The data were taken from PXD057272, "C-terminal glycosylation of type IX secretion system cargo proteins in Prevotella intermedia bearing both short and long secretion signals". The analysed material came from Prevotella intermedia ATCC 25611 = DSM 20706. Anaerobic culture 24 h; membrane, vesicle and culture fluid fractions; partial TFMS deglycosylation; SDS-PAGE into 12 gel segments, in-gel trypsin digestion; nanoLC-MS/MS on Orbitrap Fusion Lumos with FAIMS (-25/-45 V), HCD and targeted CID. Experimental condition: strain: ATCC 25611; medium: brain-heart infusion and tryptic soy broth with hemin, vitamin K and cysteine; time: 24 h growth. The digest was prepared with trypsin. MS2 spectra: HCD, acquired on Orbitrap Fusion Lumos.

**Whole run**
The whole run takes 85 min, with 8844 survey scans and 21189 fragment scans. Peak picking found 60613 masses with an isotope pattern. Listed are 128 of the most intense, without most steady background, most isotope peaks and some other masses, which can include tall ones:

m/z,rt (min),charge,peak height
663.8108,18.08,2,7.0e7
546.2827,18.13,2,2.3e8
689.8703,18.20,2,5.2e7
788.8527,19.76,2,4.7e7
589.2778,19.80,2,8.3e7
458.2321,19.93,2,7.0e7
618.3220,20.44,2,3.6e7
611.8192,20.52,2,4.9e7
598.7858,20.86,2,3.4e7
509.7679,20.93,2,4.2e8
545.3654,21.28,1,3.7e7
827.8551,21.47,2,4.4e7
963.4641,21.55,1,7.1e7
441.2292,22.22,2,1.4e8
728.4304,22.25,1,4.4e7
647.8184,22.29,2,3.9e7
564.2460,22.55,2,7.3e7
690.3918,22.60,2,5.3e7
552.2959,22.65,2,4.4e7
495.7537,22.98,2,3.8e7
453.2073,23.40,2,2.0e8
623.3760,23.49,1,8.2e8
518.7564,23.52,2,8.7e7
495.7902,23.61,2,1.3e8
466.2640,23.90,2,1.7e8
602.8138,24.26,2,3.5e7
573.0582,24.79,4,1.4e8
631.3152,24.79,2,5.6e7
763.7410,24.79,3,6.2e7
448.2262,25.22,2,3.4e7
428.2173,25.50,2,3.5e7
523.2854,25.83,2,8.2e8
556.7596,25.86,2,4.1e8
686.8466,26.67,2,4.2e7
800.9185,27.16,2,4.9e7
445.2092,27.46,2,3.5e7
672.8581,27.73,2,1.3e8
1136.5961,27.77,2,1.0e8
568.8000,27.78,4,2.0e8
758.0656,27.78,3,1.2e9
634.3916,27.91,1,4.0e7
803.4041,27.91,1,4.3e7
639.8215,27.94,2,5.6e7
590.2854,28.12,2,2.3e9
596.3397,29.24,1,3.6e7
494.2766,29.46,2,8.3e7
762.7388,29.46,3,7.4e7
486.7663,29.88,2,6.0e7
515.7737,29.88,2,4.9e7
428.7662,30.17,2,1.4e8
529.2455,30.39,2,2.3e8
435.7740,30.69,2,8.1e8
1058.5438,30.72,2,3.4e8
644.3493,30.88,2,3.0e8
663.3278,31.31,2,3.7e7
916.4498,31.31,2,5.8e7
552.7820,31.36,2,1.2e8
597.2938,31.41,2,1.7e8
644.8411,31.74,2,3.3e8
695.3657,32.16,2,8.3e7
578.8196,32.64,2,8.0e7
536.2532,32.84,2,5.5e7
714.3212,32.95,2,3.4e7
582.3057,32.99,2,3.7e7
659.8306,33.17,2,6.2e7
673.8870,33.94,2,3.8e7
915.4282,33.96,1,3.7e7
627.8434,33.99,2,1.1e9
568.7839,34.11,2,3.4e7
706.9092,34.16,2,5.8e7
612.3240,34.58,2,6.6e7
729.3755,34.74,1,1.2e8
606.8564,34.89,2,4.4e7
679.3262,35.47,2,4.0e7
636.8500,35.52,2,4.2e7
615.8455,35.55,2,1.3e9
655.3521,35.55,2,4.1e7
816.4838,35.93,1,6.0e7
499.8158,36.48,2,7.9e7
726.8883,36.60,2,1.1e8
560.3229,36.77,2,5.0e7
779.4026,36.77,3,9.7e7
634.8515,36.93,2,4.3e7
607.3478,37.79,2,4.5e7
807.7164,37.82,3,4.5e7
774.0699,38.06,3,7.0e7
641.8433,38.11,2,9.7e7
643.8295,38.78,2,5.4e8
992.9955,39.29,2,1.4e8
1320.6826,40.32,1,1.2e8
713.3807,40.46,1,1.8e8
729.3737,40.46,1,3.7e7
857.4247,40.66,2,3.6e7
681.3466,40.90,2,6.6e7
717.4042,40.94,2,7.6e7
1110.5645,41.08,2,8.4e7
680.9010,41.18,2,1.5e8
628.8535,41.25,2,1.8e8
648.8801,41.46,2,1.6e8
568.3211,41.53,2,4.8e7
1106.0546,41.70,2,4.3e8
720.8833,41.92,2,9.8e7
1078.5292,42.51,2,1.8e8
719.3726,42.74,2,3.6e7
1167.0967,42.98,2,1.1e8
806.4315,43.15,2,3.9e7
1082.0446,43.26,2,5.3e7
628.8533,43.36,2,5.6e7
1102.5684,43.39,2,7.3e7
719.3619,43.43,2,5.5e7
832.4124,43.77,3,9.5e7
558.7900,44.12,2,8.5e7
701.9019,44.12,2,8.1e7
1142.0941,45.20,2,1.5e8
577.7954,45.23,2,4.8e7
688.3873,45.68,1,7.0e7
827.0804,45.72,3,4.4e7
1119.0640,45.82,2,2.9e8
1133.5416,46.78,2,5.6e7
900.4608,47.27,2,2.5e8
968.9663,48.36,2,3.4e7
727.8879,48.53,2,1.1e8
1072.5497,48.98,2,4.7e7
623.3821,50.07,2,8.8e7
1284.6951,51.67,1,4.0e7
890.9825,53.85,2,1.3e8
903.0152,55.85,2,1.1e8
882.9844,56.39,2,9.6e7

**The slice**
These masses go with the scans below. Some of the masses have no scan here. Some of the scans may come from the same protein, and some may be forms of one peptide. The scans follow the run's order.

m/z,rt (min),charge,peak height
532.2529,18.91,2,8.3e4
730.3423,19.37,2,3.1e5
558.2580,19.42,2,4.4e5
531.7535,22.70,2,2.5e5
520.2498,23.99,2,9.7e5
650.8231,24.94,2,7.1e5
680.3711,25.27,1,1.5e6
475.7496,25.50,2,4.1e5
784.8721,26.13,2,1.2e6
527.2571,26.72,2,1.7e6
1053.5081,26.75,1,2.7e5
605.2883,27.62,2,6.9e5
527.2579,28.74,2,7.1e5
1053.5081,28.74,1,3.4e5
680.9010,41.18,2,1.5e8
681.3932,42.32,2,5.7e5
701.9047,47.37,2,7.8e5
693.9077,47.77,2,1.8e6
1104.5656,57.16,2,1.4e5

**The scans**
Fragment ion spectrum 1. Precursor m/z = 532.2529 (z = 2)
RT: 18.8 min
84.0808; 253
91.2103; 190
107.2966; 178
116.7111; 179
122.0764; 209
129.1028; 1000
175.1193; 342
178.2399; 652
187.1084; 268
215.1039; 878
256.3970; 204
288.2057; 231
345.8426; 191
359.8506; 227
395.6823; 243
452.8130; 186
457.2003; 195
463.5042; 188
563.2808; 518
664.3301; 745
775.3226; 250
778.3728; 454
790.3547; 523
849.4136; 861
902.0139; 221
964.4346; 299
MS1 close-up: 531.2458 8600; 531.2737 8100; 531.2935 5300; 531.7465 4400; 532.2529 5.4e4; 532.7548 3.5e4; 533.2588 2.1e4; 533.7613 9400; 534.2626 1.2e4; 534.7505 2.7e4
Annotated peaks:
y1 175.1193
y5 563.2808
y6 664.3301
y7 778.3728
y8 849.4136
y9 964.4346
b2 215.1039
a2 187.1084
Candidates, best first:
#1 VDANTSGTE[+14.0157]R | probable
Source protein: BACON domain-containing protein (CUB97_07325, A0A2M8MA05)

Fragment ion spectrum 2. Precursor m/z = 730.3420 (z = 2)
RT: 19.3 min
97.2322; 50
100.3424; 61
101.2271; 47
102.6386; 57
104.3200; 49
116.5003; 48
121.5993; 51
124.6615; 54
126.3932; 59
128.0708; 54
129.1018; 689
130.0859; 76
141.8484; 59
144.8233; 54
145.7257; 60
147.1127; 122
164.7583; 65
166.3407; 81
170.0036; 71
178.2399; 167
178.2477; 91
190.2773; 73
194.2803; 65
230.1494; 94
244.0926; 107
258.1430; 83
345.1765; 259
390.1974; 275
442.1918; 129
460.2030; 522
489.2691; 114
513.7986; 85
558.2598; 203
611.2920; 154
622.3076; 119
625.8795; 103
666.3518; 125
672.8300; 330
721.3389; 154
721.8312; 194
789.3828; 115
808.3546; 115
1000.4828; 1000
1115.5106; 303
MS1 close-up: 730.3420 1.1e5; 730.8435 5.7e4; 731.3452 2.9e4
Annotated peaks:
y1 147.1127
y3 390.1974
y4 489.2691
y6 789.3828
y8 1000.4828
y9 1115.5106
y9^2 558.2598
y10^2 622.3076
y11^2 672.8300
b3 345.1765
b4 460.2030
b7 808.3546
y1-H2O 129.1018
y1-NH3 130.0859
y2-H2O 258.1430
b4-H2O 442.1918
precursor-H2O^2 721.3389
precursor-NH3^2 721.8312
internal TK 230.1494
internal NE 244.0926
internal PNHYV 611.2920
Candidates, best first:
#1 DTKDPNHYVNEK | confident
Source protein: BACON domain-containing protein (CUB97_07325, A0A2M8MA05)

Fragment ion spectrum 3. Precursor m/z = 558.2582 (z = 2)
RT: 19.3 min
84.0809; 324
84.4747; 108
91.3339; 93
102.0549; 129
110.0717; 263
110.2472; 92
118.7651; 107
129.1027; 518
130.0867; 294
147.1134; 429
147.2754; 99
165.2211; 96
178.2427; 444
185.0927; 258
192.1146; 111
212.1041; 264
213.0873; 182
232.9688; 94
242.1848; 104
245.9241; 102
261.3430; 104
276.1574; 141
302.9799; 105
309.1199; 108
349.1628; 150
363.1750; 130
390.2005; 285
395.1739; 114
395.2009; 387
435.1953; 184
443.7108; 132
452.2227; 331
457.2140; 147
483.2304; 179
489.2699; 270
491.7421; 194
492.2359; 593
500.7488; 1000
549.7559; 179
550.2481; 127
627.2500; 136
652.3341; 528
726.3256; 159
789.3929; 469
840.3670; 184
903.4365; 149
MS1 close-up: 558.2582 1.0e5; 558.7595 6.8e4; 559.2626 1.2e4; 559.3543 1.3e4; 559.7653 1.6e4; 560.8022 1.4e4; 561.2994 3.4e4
Relative to scan 2, this peptide measures about 344.17 Da lighter. Shared peaks include scan 2's y1, y3, y4 and y6. Moved by the same mass, divided by the ion's charge: that scan's y11^2 to 500.7488 (y8^2 here).
Annotated peaks:
y1 147.1134
y2 276.1574
y3 390.2005
y4 489.2699
y5 652.3341
y6 789.3929
y6^2 395.2009
y7 903.4365
y7^2 452.2227
y8^2 500.7488
b2 213.0873
b5 627.2500
b6 726.3256
b7 840.3670
y1-H2O 129.1027
y1-NH3 130.0867
y7-NH3^2 443.7108
y8-H2O^2 491.7421
y8-NH3^2 492.2359
b3-H2O 309.1199
a2 185.0927
internal PN 212.1041
internal PNH 349.1628
imm K-NH3 84.0809
imm E 102.0549
imm H 110.0717
Candidates, best first:
#1 DPNHYVNEK | confident
Source protein: BACON domain-containing protein (CUB97_07325, A0A2M8MA05)

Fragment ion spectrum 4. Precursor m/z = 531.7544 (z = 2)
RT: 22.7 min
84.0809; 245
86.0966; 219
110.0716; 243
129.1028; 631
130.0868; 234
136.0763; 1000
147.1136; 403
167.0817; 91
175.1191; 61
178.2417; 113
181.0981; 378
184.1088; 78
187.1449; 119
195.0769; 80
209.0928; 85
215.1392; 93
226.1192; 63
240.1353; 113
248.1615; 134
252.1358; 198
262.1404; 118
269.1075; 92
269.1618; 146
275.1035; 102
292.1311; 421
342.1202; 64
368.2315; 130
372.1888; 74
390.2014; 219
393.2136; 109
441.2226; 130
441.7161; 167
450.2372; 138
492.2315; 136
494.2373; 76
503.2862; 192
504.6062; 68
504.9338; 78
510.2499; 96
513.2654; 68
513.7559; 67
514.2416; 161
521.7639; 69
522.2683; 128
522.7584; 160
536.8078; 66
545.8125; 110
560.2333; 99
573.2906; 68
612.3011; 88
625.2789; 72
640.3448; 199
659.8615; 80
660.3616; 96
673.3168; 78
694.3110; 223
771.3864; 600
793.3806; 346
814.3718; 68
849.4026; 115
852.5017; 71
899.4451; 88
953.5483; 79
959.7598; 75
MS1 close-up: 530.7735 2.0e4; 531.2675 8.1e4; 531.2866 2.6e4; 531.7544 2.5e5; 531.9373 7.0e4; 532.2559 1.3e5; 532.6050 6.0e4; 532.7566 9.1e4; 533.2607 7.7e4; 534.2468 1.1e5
Annotated peaks:
y1 147.1136
y2 262.1404
y3 390.2014
y4 503.2862
y5 640.3448
y6 771.3864
y7 899.4451
b2 292.1311
b4 560.2333
b5 673.3168
y1-H2O 129.1028
y1-NH3 130.0868
y3-H2O 372.1888
y7-H2O^2 441.2226
y7-NH3^2 441.7161
b2-NH3 275.1035
precursor-H2O^2 522.7584
internal MH 269.1075
internal HIQD 494.2373
internal QMHI 510.2499
imm K-NH3 84.0809
imm L/I 86.0966
imm H 110.0716
imm Y 136.0763
Candidates, best first:
#1 YQMHIQDK | confident
Source protein: BACON domain-containing protein (CUB97_07325, A0A2M8MA05)

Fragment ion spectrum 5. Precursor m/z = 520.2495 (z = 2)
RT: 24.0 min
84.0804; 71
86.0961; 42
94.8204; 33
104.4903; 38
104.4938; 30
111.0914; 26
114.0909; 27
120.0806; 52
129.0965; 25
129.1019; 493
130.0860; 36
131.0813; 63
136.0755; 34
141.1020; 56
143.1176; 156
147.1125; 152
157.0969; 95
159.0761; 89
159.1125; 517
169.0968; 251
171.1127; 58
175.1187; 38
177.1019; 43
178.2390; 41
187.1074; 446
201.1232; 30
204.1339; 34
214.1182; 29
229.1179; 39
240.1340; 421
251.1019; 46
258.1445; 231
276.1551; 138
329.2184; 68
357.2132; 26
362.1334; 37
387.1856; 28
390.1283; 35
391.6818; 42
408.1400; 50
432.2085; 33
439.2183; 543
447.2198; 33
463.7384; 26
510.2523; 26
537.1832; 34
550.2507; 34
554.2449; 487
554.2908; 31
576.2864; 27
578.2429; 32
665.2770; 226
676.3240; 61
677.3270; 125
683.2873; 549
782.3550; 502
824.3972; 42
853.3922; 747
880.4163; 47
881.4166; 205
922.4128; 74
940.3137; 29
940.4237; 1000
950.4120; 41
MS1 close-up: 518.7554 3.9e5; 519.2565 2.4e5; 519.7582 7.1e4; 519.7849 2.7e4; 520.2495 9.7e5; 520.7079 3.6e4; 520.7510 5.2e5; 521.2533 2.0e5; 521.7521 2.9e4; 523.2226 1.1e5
Annotated peaks:
y1 147.1125
y2 276.1551
y3 439.2183
y4 554.2449
y5 683.2873
y6 782.3550
y6^2 391.6818
y7 853.3922
y8 940.4237
b2 187.1074
b3 258.1445
b4 357.2132
y1-H2O 129.1019
y1-NH3 130.0860
y5-H2O 665.2770
y8-H2O 922.4128
b2-H2O 169.0968
b3-H2O 240.1340
a2 159.1125
a4 329.2184
internal SA-CO 131.0813
internal AV-CO 143.1176
internal SA 159.0761
internal AV 171.1127
internal VE-CO 201.1232
internal VE 229.1179
internal SAVE 387.1856
internal EDY-H2O 390.1283
internal EDY 408.1400
internal EDYE 537.1832
imm K-NH3 84.0804
imm Y 136.0755
Candidates, best first:
#1 VSAVEDYEK | confident
Source protein: BACON domain-containing protein (CUB97_07325, A0A2M8MA05)

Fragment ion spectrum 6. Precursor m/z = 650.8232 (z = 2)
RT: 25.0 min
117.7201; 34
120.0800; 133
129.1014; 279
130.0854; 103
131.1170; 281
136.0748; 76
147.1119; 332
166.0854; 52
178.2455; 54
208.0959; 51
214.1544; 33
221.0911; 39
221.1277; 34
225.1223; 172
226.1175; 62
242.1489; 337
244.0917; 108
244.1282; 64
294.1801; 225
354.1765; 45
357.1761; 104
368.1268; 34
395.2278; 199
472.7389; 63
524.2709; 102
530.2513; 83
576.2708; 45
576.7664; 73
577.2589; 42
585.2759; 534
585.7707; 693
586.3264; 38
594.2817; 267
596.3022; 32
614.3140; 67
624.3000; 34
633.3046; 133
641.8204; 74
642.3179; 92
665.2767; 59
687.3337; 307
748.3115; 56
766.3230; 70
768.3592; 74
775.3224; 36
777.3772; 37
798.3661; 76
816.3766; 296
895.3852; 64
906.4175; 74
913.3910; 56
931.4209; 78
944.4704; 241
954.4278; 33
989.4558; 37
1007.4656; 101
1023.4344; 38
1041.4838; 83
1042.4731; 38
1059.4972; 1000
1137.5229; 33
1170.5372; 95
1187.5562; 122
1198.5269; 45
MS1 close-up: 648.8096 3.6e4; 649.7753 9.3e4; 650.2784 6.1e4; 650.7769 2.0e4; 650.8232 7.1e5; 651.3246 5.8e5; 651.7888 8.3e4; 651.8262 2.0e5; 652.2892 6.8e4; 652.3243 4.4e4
Annotated peaks:
y1 147.1119
y2 294.1801
y3 395.2278
y4 524.2709
y5 687.3337
y6 816.3766
y7 944.4704
y7^2 472.7389
y8 1059.4972
y8^2 530.2513
y9 1187.5562
y9^2 594.2817
b2 242.1489
b3 357.1761
b5 614.3140
b6 777.3772
b7 906.4175
b8 1007.4656
y1-H2O 129.1014
y1-NH3 130.0854
y6-H2O 798.3661
y8-H2O 1041.4838
y8-NH3 1042.4731
y9-NH3 1170.5372
y9-H2O^2 585.2759
y9-NH3^2 585.7707
b2-NH3 225.1223
b5-H2O 596.3022
b8-H2O 989.4558
a2 214.1544
precursor-H2O^2 641.8204
internal QD 244.0917
internal DK 244.1282
imm F 120.0800
imm Y 136.0748
precursor-H2O^2+i 642.3179
Candidates, best first:
#1 IQDKEYETFK | confident
Source protein: BACON domain-containing protein (CUB97_07325, A0A2M8MA05)

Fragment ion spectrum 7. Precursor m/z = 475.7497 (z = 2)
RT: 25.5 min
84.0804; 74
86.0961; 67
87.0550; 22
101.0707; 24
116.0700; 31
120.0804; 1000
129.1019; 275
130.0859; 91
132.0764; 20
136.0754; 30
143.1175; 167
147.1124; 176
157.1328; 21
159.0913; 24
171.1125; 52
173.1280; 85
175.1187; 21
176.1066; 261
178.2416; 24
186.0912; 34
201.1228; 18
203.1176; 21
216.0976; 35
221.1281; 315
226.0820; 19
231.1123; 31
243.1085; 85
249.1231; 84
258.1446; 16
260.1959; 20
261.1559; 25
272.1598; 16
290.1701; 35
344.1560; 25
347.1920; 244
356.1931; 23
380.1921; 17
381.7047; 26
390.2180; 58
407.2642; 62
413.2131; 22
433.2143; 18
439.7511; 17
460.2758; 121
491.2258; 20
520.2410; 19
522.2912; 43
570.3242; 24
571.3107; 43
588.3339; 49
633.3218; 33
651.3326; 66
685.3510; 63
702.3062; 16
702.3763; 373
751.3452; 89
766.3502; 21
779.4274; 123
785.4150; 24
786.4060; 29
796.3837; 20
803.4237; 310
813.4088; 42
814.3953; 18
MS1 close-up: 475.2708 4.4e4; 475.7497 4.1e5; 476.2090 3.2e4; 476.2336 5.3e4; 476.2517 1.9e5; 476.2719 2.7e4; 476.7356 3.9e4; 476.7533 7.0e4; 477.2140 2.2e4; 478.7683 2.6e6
Annotated peaks:
y1 147.1124
y2 290.1701
y3 347.1920
y4 460.2758
y5 588.3339
y6 702.3763
y7 803.4237
b2 249.1231
b4 491.2258
y1-H2O 129.1019
y1-NH3 130.0859
y2-H2O 272.1598
y5-H2O 570.3242
y5-NH3 571.3107
y6-NH3 685.3510
y7-H2O 785.4150
b2-H2O 231.1123
a2 221.1281
internal IG-CO 143.1175
internal IG 171.1125
internal TN 216.0976
internal NQ 243.1085
internal TNQ 344.1560
internal NQI 356.1931
internal NQIG 413.2131
imm K-NH3 84.0804
imm L/I 86.0961
imm N 87.0550
imm Q 101.0707
imm F 120.0804
Candidates, best first:
#1 FTNQIGE[+14.0157]K | probable
Source protein: BACON domain-containing protein (CUB97_07325, A0A2M8MA05)

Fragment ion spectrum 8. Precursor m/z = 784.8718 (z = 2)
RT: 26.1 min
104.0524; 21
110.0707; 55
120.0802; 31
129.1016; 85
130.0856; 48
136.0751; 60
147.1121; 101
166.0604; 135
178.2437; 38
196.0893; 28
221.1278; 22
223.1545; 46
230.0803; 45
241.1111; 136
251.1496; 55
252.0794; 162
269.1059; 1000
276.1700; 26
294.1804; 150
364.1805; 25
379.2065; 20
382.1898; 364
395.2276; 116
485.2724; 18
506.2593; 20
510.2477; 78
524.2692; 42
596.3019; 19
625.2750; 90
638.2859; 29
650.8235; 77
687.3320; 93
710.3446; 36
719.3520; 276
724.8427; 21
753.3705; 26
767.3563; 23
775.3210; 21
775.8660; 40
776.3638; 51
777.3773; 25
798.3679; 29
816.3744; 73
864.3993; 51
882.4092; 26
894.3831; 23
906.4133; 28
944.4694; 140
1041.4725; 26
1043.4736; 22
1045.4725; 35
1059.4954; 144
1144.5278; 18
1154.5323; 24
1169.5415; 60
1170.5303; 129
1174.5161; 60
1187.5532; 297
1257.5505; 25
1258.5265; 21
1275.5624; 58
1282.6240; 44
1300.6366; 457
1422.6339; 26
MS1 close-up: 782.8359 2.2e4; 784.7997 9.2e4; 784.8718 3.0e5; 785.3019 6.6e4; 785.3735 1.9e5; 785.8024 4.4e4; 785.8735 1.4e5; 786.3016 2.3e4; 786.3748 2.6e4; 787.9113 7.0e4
Relative to scan 6, this peptide measures about 268.10 Da heavier. Shared peaks include scan 6's y2, y3, y4, y5, y6, y7, y8 and y9. Moved by the same mass: scan 6's b2 to 510.2477 (b4 here), b3 to 625.2750 (b5 here), b5 to 882.4092 (b7 here), b6 to 1045.4725 (b8 here), b7 to 1174.5161 (b9 here).
Annotated peaks:
y1 147.1121
y2 294.1804
y3 395.2276
y4 524.2692
y5 687.3320
y6 816.3744
y7 944.4694
y8 1059.4954
y9 1187.5532
y10 1300.6366
y10^2 650.8235
y11^2 719.3520
b2 269.1059
b3 382.1898
b4 510.2477
b5 625.2750
b6 753.3705
b7 882.4092
b8 1045.4725
b9 1174.5161
b10 1275.5624
b10^2 638.2859
b11 1422.6339
y1-H2O 129.1016
y1-NH3 130.0856
y2-H2O 276.1700
y4-H2O 506.2593
y6-H2O 798.3679
y9-H2O 1169.5415
y9-NH3 1170.5303
y10-H2O 1282.6240
y11-H2O^2 710.3446
b3-H2O 364.1805
b7-H2O 864.3993
b10-H2O 1257.5505
b10-NH3 1258.5265
a2 241.1111
precursor-H2O^2 775.8660
precursor-NH3^2 776.3638
internal HI-CO 223.1545
internal HI 251.1496
internal HIQ 379.2065
internal IQDK 485.2724
imm M 104.0524
imm H 110.0707
imm F 120.0802
imm Y 136.0751
Candidates, best first:
#1 MHIQDKEYETFK | confident
Source protein: BACON domain-containing protein (CUB97_07325, A0A2M8MA05)

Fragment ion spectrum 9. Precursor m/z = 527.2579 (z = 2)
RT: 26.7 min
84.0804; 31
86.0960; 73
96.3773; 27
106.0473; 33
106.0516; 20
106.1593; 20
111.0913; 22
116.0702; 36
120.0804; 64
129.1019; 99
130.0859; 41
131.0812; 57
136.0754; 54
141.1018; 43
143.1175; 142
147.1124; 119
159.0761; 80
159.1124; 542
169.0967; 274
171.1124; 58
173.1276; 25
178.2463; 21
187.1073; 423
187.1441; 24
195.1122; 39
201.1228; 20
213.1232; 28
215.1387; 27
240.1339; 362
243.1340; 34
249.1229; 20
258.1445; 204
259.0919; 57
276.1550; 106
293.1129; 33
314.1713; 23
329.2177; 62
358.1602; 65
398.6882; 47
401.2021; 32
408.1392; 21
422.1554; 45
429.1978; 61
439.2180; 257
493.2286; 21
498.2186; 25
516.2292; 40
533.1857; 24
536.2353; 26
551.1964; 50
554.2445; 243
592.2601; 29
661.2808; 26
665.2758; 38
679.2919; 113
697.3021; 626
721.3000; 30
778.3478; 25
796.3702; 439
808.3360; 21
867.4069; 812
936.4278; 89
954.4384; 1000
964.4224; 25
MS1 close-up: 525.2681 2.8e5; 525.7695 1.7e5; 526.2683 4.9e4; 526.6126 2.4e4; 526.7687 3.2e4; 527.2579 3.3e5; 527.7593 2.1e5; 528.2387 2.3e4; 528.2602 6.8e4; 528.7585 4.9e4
Compared with scan 5, the neutral mass is about 14.02 Da heavier. The peaks in common include that scan's b2, b3, y1, y2, y3 and y4. Moved by the same mass, divided by the ion's charge: scan 5's y5 to 697.3021, y6 to 796.3702, y6^2 to 398.6882, y7 to 867.4069, y8 to 954.4384.
Annotated peaks:
y1 147.1124
y2 276.1550
y3 439.2180
y4 554.2445
y5 697.3021
y6 796.3702
y6^2 398.6882
y7 867.4069
y8 954.4384
b2 187.1073
b3 258.1445
y1-H2O 129.1019
y1-NH3 130.0859
y4-H2O 536.2353
y5-H2O 679.2919
y8-H2O 936.4278
b2-H2O 169.0967
b3-H2O 240.1339
a2 159.1124
internal SA-CO 131.0812
internal AV-CO 143.1175
internal SA 159.0761
internal AV 171.1124
internal VE[+14.0157]-CO 215.1387
internal VE[+14.0157] 243.1340
internal E[+14.0157]D 259.0919
internal YE 293.1129
internal AVE[+14.0157] 314.1713
internal VE[+14.0157]D 358.1602
internal SAVE[+14.0157] 401.2021
internal DYE 408.1392
internal E[+14.0157]DY 422.1554
internal AVE[+14.0157]D 429.1978
internal E[+14.0157]DYE 551.1964
imm K-NH3 84.0804
imm Y 136.0754
Candidates, best first:
#1 VSAVE[+14.0157]DYEK | probable
Source protein: BACON domain-containing protein (CUB97_07325, A0A2M8MA05)

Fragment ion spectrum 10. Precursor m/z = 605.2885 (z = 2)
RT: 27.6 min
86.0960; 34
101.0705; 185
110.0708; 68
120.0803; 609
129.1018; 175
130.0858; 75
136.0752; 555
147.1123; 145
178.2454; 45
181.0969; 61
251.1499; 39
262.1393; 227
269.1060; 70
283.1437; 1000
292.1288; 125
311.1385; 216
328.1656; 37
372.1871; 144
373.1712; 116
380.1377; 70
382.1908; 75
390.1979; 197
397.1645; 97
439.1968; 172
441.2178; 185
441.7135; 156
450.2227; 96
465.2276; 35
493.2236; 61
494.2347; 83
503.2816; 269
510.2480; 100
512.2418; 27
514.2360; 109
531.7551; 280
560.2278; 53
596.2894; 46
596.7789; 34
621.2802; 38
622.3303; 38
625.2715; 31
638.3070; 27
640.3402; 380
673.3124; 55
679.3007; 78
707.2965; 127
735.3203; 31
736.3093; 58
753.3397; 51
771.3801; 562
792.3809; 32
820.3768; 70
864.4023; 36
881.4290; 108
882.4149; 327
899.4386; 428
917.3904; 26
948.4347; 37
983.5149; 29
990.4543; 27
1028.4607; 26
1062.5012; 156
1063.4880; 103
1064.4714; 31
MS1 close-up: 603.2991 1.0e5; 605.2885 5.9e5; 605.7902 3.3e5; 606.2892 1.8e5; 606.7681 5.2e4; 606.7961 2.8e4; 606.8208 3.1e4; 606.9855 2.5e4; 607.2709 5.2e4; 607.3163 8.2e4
Against scan 4, the neutral mass is about 147.07 Da heavier. Shared peaks include that scan's y1, y2, y3, y4, y5, y6 and y7. Moved by the same mass: scan 4's b2 to 439.1968 (b3 here), b4 to 707.2965 (b5 here), b5 to 820.3768 (b6 here).
Annotated peaks:
y1 147.1123
y2 262.1393
y3 390.1979
y4 503.2816
y5 640.3402
y6 771.3801
y7 899.4386
y7^2 450.2227
y8 1062.5012
y8^2 531.7551
b2 311.1385
b3 439.1968
b5 707.2965
b6 820.3768
b7 948.4347
y1-H2O 129.1018
y1-NH3 130.0858
y3-H2O 372.1871
y3-NH3 373.1712
y5-H2O 622.3303
y7-H2O 881.4290
y7-NH3 882.4149
y7-H2O^2 441.2178
y7-NH3^2 441.7135
a2 283.1437
a5 679.3007
a6 792.3809
precursor-H2O^2 596.2894
precursor-NH3^2 596.7789
internal HI 251.1499
internal MH 269.1060
internal YQ 292.1288
internal MHI 382.1908
internal QMH 397.1645
internal HIQD 494.2347
internal QMHI 510.2480
internal YQMH 560.2278
imm L/I 86.0960
imm Q 101.0705
imm H 110.0708
imm F 120.0803
imm Y 136.0752
Candidates, best first:
#1 FYQMHIQDK | confident
Source protein: BACON domain-containing protein (CUB97_07325, A0A2M8MA05)

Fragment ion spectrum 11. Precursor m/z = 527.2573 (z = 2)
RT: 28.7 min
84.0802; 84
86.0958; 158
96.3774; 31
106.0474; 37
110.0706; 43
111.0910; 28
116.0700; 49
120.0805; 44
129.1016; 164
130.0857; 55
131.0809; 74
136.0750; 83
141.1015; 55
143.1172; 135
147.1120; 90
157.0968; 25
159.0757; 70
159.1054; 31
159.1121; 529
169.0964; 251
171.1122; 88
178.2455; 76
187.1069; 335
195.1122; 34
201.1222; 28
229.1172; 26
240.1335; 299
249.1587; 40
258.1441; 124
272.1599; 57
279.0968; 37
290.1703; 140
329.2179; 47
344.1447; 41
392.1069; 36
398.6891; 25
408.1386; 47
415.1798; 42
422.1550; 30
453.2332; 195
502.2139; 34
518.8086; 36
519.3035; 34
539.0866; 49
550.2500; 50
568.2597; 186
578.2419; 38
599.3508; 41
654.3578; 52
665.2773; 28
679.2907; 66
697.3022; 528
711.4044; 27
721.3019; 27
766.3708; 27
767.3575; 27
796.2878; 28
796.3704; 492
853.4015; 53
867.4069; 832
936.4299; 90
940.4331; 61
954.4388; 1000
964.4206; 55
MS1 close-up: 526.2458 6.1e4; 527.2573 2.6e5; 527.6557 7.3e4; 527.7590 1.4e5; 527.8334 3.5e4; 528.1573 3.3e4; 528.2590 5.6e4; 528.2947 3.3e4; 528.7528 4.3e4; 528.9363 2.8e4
The same precursor as scan 9, but 2 min later. A modification may sit on another residue here, which would move the fragments between the two sites. Recurring here: that scan's b2, b3, y1, y5, y6, y6^2, y7 and y8.
Annotated peaks:
y1 147.1120
y2 290.1703
y3 453.2332
y4 568.2597
y5 697.3022
y6 796.3704
y6^2 398.6891
y7 867.4069
y8 954.4388
b2 187.1069
b3 258.1441
y1-H2O 129.1016
y1-NH3 130.0857
y2-H2O 272.1599
y4-H2O 550.2500
y5-H2O 679.2907
y8-H2O 936.4299
b2-H2O 169.0964
b3-H2O 240.1335
a2 159.1121
internal SA-CO 131.0809
internal AV-CO 143.1172
internal SA 159.0757
internal AV 171.1122
internal VE-CO 201.1222
internal VE 229.1172
internal DY 279.0968
internal VED 344.1447
internal EDY 408.1386
internal AVED 415.1798
internal DYE[+14.0157] 422.1550
imm K-NH3 84.0802
imm Y 136.0750
Candidates, best first:
#1 VSAVEDYE[+14.0157]K | probable
Source protein: BACON domain-containing protein (CUB97_07325, A0A2M8MA05)

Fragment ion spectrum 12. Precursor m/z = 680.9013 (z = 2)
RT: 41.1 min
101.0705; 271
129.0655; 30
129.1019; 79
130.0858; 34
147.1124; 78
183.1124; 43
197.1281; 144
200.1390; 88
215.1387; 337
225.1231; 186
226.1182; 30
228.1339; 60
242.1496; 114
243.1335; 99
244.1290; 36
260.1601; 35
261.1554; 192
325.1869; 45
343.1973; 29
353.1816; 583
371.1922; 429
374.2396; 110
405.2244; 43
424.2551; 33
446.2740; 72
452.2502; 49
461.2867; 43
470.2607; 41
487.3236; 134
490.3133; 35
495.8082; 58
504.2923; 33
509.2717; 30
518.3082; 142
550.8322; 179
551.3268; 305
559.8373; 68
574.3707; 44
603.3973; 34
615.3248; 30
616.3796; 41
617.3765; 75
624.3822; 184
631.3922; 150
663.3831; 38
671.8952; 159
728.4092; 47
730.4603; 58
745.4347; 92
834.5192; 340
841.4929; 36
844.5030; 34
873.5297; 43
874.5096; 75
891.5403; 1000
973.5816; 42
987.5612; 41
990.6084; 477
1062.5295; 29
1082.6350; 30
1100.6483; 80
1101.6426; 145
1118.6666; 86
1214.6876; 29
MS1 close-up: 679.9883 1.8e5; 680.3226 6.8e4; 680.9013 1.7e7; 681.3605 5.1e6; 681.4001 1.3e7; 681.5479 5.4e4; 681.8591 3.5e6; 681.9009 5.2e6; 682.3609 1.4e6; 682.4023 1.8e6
Annotated peaks:
y1 147.1124
y2 261.1554
y3 374.2396
y4 487.3236
y5 624.3822
y7 834.5192
y8 891.5403
y8^2 446.2740
y9 990.6084
y9^2 495.8082
y10 1118.6666
y10^2 559.8373
y11^2 616.3796
b2 243.1335
b3 371.1922
b4 470.2607
b9 987.5612
b10 1100.6483
b10^2 550.8322
b11 1214.6876
y1-H2O 129.1019
y1-NH3 130.0858
y2-NH3 244.1290
y8-NH3 874.5096
y9-NH3 973.5816
y10-NH3 1101.6426
y10-NH3^2 551.3268
b2-H2O 225.1231
b3-H2O 353.1816
b4-H2O 452.2502
b5-H2O 509.2717
b10-H2O 1082.6350
a2 215.1387
a3 343.1973
precursor-H2O^2 671.8952
internal QV-CO 200.1390
internal QV 228.1339
internal LQ 242.1496
internal GPLH 405.2244
internal PLHL 461.2867
internal PLHLL 574.3707
imm Q 101.0705
Candidates, best first:
#1 ELQVGPLHLLNK | confident
Source protein: BACON domain-containing protein (CUB97_07325, A0A2M8MA05)

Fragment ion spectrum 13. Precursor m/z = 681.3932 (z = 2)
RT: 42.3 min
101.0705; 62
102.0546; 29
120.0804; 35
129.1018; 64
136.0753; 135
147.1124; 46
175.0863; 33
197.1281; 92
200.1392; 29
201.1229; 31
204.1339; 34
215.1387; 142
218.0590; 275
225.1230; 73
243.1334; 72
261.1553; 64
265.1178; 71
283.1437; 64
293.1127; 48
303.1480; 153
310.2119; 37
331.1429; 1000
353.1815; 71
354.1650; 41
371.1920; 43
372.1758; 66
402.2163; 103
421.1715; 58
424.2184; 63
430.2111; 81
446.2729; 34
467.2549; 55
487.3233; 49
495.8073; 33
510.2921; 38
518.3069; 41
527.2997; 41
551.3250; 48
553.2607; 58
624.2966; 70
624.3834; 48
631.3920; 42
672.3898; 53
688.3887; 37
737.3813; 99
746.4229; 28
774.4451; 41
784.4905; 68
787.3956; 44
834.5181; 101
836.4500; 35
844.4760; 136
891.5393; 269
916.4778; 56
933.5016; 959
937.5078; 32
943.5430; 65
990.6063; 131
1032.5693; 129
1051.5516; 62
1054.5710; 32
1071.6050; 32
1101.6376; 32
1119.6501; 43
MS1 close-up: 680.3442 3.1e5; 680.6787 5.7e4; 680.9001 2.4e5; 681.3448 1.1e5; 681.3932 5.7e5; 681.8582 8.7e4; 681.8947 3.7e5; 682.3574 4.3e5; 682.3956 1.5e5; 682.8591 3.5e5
Relative to scan 12, the neutral mass is about 0.98 Da heavier. Recurring here: that scan's y2, y4, y5, y7, y8, y8^2, y9 and y9^2. Shifted by that mass: scan 12's b3 to 372.1758, b10 to 1101.6376, y10 to 1119.6501.
Annotated peaks:
y1 147.1124
y2 261.1553
y4 487.3233
y5 624.3834
y7 834.5181
y8 891.5393
y8^2 446.2729
y9 990.6063
y9^2 495.8073
y10 1119.6501
b2 243.1334
b3 372.1758
b10 1101.6376
y1-H2O 129.1018
b2-H2O 225.1230
b3-H2O 354.1650
a1 102.0546
a2 215.1387
precursor-H2O^2 672.3898
Candidates, best first:
#1 ELQ[+0.9840]VGPLHLLNK | confident
Source protein: BACON domain-containing protein (CUB97_07325, A0A2M8MA05)

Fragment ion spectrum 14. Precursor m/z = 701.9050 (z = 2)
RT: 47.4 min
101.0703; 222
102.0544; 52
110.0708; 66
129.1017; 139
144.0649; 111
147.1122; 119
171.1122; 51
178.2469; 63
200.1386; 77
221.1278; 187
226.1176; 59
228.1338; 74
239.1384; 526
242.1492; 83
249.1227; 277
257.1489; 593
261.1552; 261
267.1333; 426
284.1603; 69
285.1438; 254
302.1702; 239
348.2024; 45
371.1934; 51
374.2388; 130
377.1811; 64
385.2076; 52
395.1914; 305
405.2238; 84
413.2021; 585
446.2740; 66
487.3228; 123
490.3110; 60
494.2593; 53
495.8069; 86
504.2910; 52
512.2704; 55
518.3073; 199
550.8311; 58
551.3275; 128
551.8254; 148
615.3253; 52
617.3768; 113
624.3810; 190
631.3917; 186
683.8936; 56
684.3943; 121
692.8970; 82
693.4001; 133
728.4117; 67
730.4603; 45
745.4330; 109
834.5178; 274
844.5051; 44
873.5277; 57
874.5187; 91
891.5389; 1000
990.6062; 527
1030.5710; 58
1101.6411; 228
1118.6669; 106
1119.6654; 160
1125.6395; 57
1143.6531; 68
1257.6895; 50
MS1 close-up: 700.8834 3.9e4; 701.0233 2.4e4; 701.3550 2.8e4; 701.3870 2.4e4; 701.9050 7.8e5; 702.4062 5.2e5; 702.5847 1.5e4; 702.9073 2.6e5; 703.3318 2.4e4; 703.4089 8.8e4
Against scan 12, this peptide measures about 42.01 Da heavier. The peaks in common include scan 12's y4, y5, y7, y8, y8^2, y9, y9^2 and y10. Moved by the same mass: that scan's b2 to 285.1438, b3 to 413.2021, b4 to 512.2704.
Annotated peaks:
y1 147.1122
y2 261.1552
y3 374.2388
y4 487.3228
y5 624.3810
y7 834.5178
y8 891.5389
y8^2 446.2740
y9 990.6062
y9^2 495.8069
y10 1118.6669
b2 285.1438
b3 413.2021
b4 512.2704
y1-H2O 129.1017
y8-NH3 874.5187
y10-NH3 1101.6411
y10-NH3^2 551.3275
b2-H2O 267.1333
b3-H2O 395.1914
b4-H2O 494.2593
a1 144.0649
a2 257.1489
a3 385.2076
precursor-H2O^2 692.8970
internal QV-CO 200.1386
internal QV 228.1338
internal LQ 242.1492
internal PLH 348.2024
internal GPLH 405.2238
imm Q 101.0703
imm E 102.0544
imm H 110.0708
y10-NH3^2+i 551.8254
precursor-H2O^2+i 693.4001
Candidates, best first:
#1 [+42.0106]-ELQVGPLHLLNK | possible
Source protein: BACON domain-containing protein (CUB97_07325, A0A2M8MA05), if the peptide is right

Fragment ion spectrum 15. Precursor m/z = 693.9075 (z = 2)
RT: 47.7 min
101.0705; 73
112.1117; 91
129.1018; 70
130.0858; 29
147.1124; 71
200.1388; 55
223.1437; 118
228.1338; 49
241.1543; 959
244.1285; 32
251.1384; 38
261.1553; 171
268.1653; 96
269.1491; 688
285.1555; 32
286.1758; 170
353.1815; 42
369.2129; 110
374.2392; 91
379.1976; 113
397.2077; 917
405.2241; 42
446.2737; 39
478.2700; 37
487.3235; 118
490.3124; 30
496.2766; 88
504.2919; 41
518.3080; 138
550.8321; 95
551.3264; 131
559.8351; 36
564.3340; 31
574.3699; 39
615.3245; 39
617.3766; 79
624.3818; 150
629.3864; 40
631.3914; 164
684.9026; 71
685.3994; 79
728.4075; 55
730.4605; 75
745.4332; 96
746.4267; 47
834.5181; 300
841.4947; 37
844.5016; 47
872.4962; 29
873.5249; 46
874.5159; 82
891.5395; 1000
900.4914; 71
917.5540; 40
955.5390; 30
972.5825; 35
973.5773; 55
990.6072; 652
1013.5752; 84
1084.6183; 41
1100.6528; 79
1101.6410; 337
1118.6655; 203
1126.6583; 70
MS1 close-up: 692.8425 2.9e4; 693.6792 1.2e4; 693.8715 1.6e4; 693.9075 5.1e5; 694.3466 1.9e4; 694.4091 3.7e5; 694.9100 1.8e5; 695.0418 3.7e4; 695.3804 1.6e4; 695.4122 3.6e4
Relative to scan 12, this peptide measures about 26.01 Da heavier. Recurring here: scan 12's y4, y5, y7, y8, y8^2, y9, y10 and y10^2. Shifted by that mass: that scan's b2 to 269.1491, b3 to 397.2077, b4 to 496.2766, b9 to 1013.5752, b10 to 1126.6583.
Annotated peaks:
y1 147.1124
y2 261.1553
y3 374.2392
y4 487.3235
y5 624.3818
y7 834.5181
y8 891.5395
y8^2 446.2737
y9 990.6072
y10 1118.6655
y10^2 559.8351
b2 269.1491
b3 397.2077
b4 496.2766
b8 900.4914
b9 1013.5752
b10 1126.6583
y1-H2O 129.1018
y1-NH3 130.0858
y2-NH3 244.1285
y8-NH3 874.5159
y9-NH3 973.5773
y10-NH3 1101.6410
y10-NH3^2 551.3264
b2-H2O 251.1384
b3-H2O 379.1976
b4-H2O 478.2700
a2 241.1543
a3 369.2129
a8 872.4962
precursor-H2O^2 684.9026
precursor-NH3^2 685.3994
internal QV-CO 200.1388
internal QV 228.1338
internal GPL 268.1653
internal QVG 285.1555
internal GPLH 405.2241
internal PLHLL 574.3699
imm Q 101.0705
Candidates, best first:
#1 [+26.0157]-ELQVGPLHLLNK | possible
Source protein: BACON domain-containing protein (CUB97_07325, A0A2M8MA05), if the peptide is right

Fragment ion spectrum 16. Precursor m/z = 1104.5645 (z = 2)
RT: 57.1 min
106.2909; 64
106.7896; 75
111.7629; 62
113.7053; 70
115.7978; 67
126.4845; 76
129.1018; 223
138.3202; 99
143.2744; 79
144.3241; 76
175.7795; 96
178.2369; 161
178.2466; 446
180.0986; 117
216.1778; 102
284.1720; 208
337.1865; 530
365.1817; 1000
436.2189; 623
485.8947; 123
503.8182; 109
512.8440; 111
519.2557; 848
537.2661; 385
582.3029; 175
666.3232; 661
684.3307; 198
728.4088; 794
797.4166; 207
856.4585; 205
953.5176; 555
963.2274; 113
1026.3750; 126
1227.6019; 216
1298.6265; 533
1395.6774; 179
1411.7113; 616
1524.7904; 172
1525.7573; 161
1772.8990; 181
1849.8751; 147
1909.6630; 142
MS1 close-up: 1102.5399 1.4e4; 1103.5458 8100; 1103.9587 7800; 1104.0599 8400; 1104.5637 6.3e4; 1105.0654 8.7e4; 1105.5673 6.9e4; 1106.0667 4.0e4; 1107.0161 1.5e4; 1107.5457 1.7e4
Annotated peaks:
y2 284.1720
y6 728.4088
y8 856.4585
y9 953.5176
y11 1227.6019
y12 1298.6265
y13 1411.7113
y14 1524.7904
y16 1772.8990
b4 365.1817
b5 436.2189
b6 537.2661
b7 684.3307
b8 797.4166
y1-H2O 129.1018
b6-H2O 519.2557
b7-H2O 666.3232
a4 337.1865
internal PFSLH 582.3029
Candidates, best first:
#1 [-17.0265]-QPGVATFILAC[+57.0215]NPGAPFSLHK | confident
Source protein: BACON domain-containing protein (CUB97_07325, A0A2M8MA05)

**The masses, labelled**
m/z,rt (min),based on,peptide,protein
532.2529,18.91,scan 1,VDANTSGTE[+14.0157]R,BACON domain-containing protein (A0A2M8MA05)
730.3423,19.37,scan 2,DTKDPNHYVNEK,BACON domain-containing protein (A0A2M8MA05)
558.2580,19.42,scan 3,DPNHYVNEK,BACON domain-containing protein (A0A2M8MA05)
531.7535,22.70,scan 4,YQMHIQDK,BACON domain-containing protein (A0A2M8MA05)
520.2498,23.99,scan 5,VSAVEDYEK,BACON domain-containing protein (A0A2M8MA05)
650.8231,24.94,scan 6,IQDKEYETFK,BACON domain-containing protein (A0A2M8MA05)
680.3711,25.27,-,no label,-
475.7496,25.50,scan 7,FTNQIGE[+14.0157]K,BACON domain-containing protein (A0A2M8MA05)
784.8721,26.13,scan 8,MHIQDKEYETFK,BACON domain-containing protein (A0A2M8MA05)
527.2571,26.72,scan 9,VSAVE[+14.0157]DYEK,BACON domain-containing protein (A0A2M8MA05)
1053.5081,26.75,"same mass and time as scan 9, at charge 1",VSAVE[+14.0157]DYEK,BACON domain-containing protein (A0A2M8MA05)
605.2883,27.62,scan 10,FYQMHIQDK,BACON domain-containing protein (A0A2M8MA05)
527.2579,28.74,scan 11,VSAVEDYE[+14.0157]K,BACON domain-containing protein (A0A2M8MA05)
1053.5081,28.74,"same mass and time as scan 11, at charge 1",VSAVEDYE[+14.0157]K,BACON domain-containing protein (A0A2M8MA05)
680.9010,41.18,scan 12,ELQVGPLHLLNK,BACON domain-containing protein (A0A2M8MA05)
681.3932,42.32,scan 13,ELQ[+0.9840]VGPLHLLNK,BACON domain-containing protein (A0A2M8MA05)
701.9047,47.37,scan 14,[+42.0106]-ELQVGPLHLLNK (uncertain),"BACON domain-containing protein (A0A2M8MA05), if the peptide is right"
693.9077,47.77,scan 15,[+26.0157]-ELQVGPLHLLNK (uncertain),"BACON domain-containing protein (A0A2M8MA05), if the peptide is right"
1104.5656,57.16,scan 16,[-17.0265]-QPGVATFILAC[+57.0215]NPGAPFSLHK,BACON domain-containing protein (A0A2M8MA05)

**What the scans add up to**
- Scans 1, 2, 3, 4, 5, 6, 7, 8, 9, 10, 11, 12, 13 and 16: 11 peptides of BACON domain-containing protein (CUB97_07325, A0A2M8MA05). These scans cover residues 25-32, 65-74, 179-199, 284-295, 315-341 and 346-354 of its 514 residues. Scans 14 and 15 may belong here too.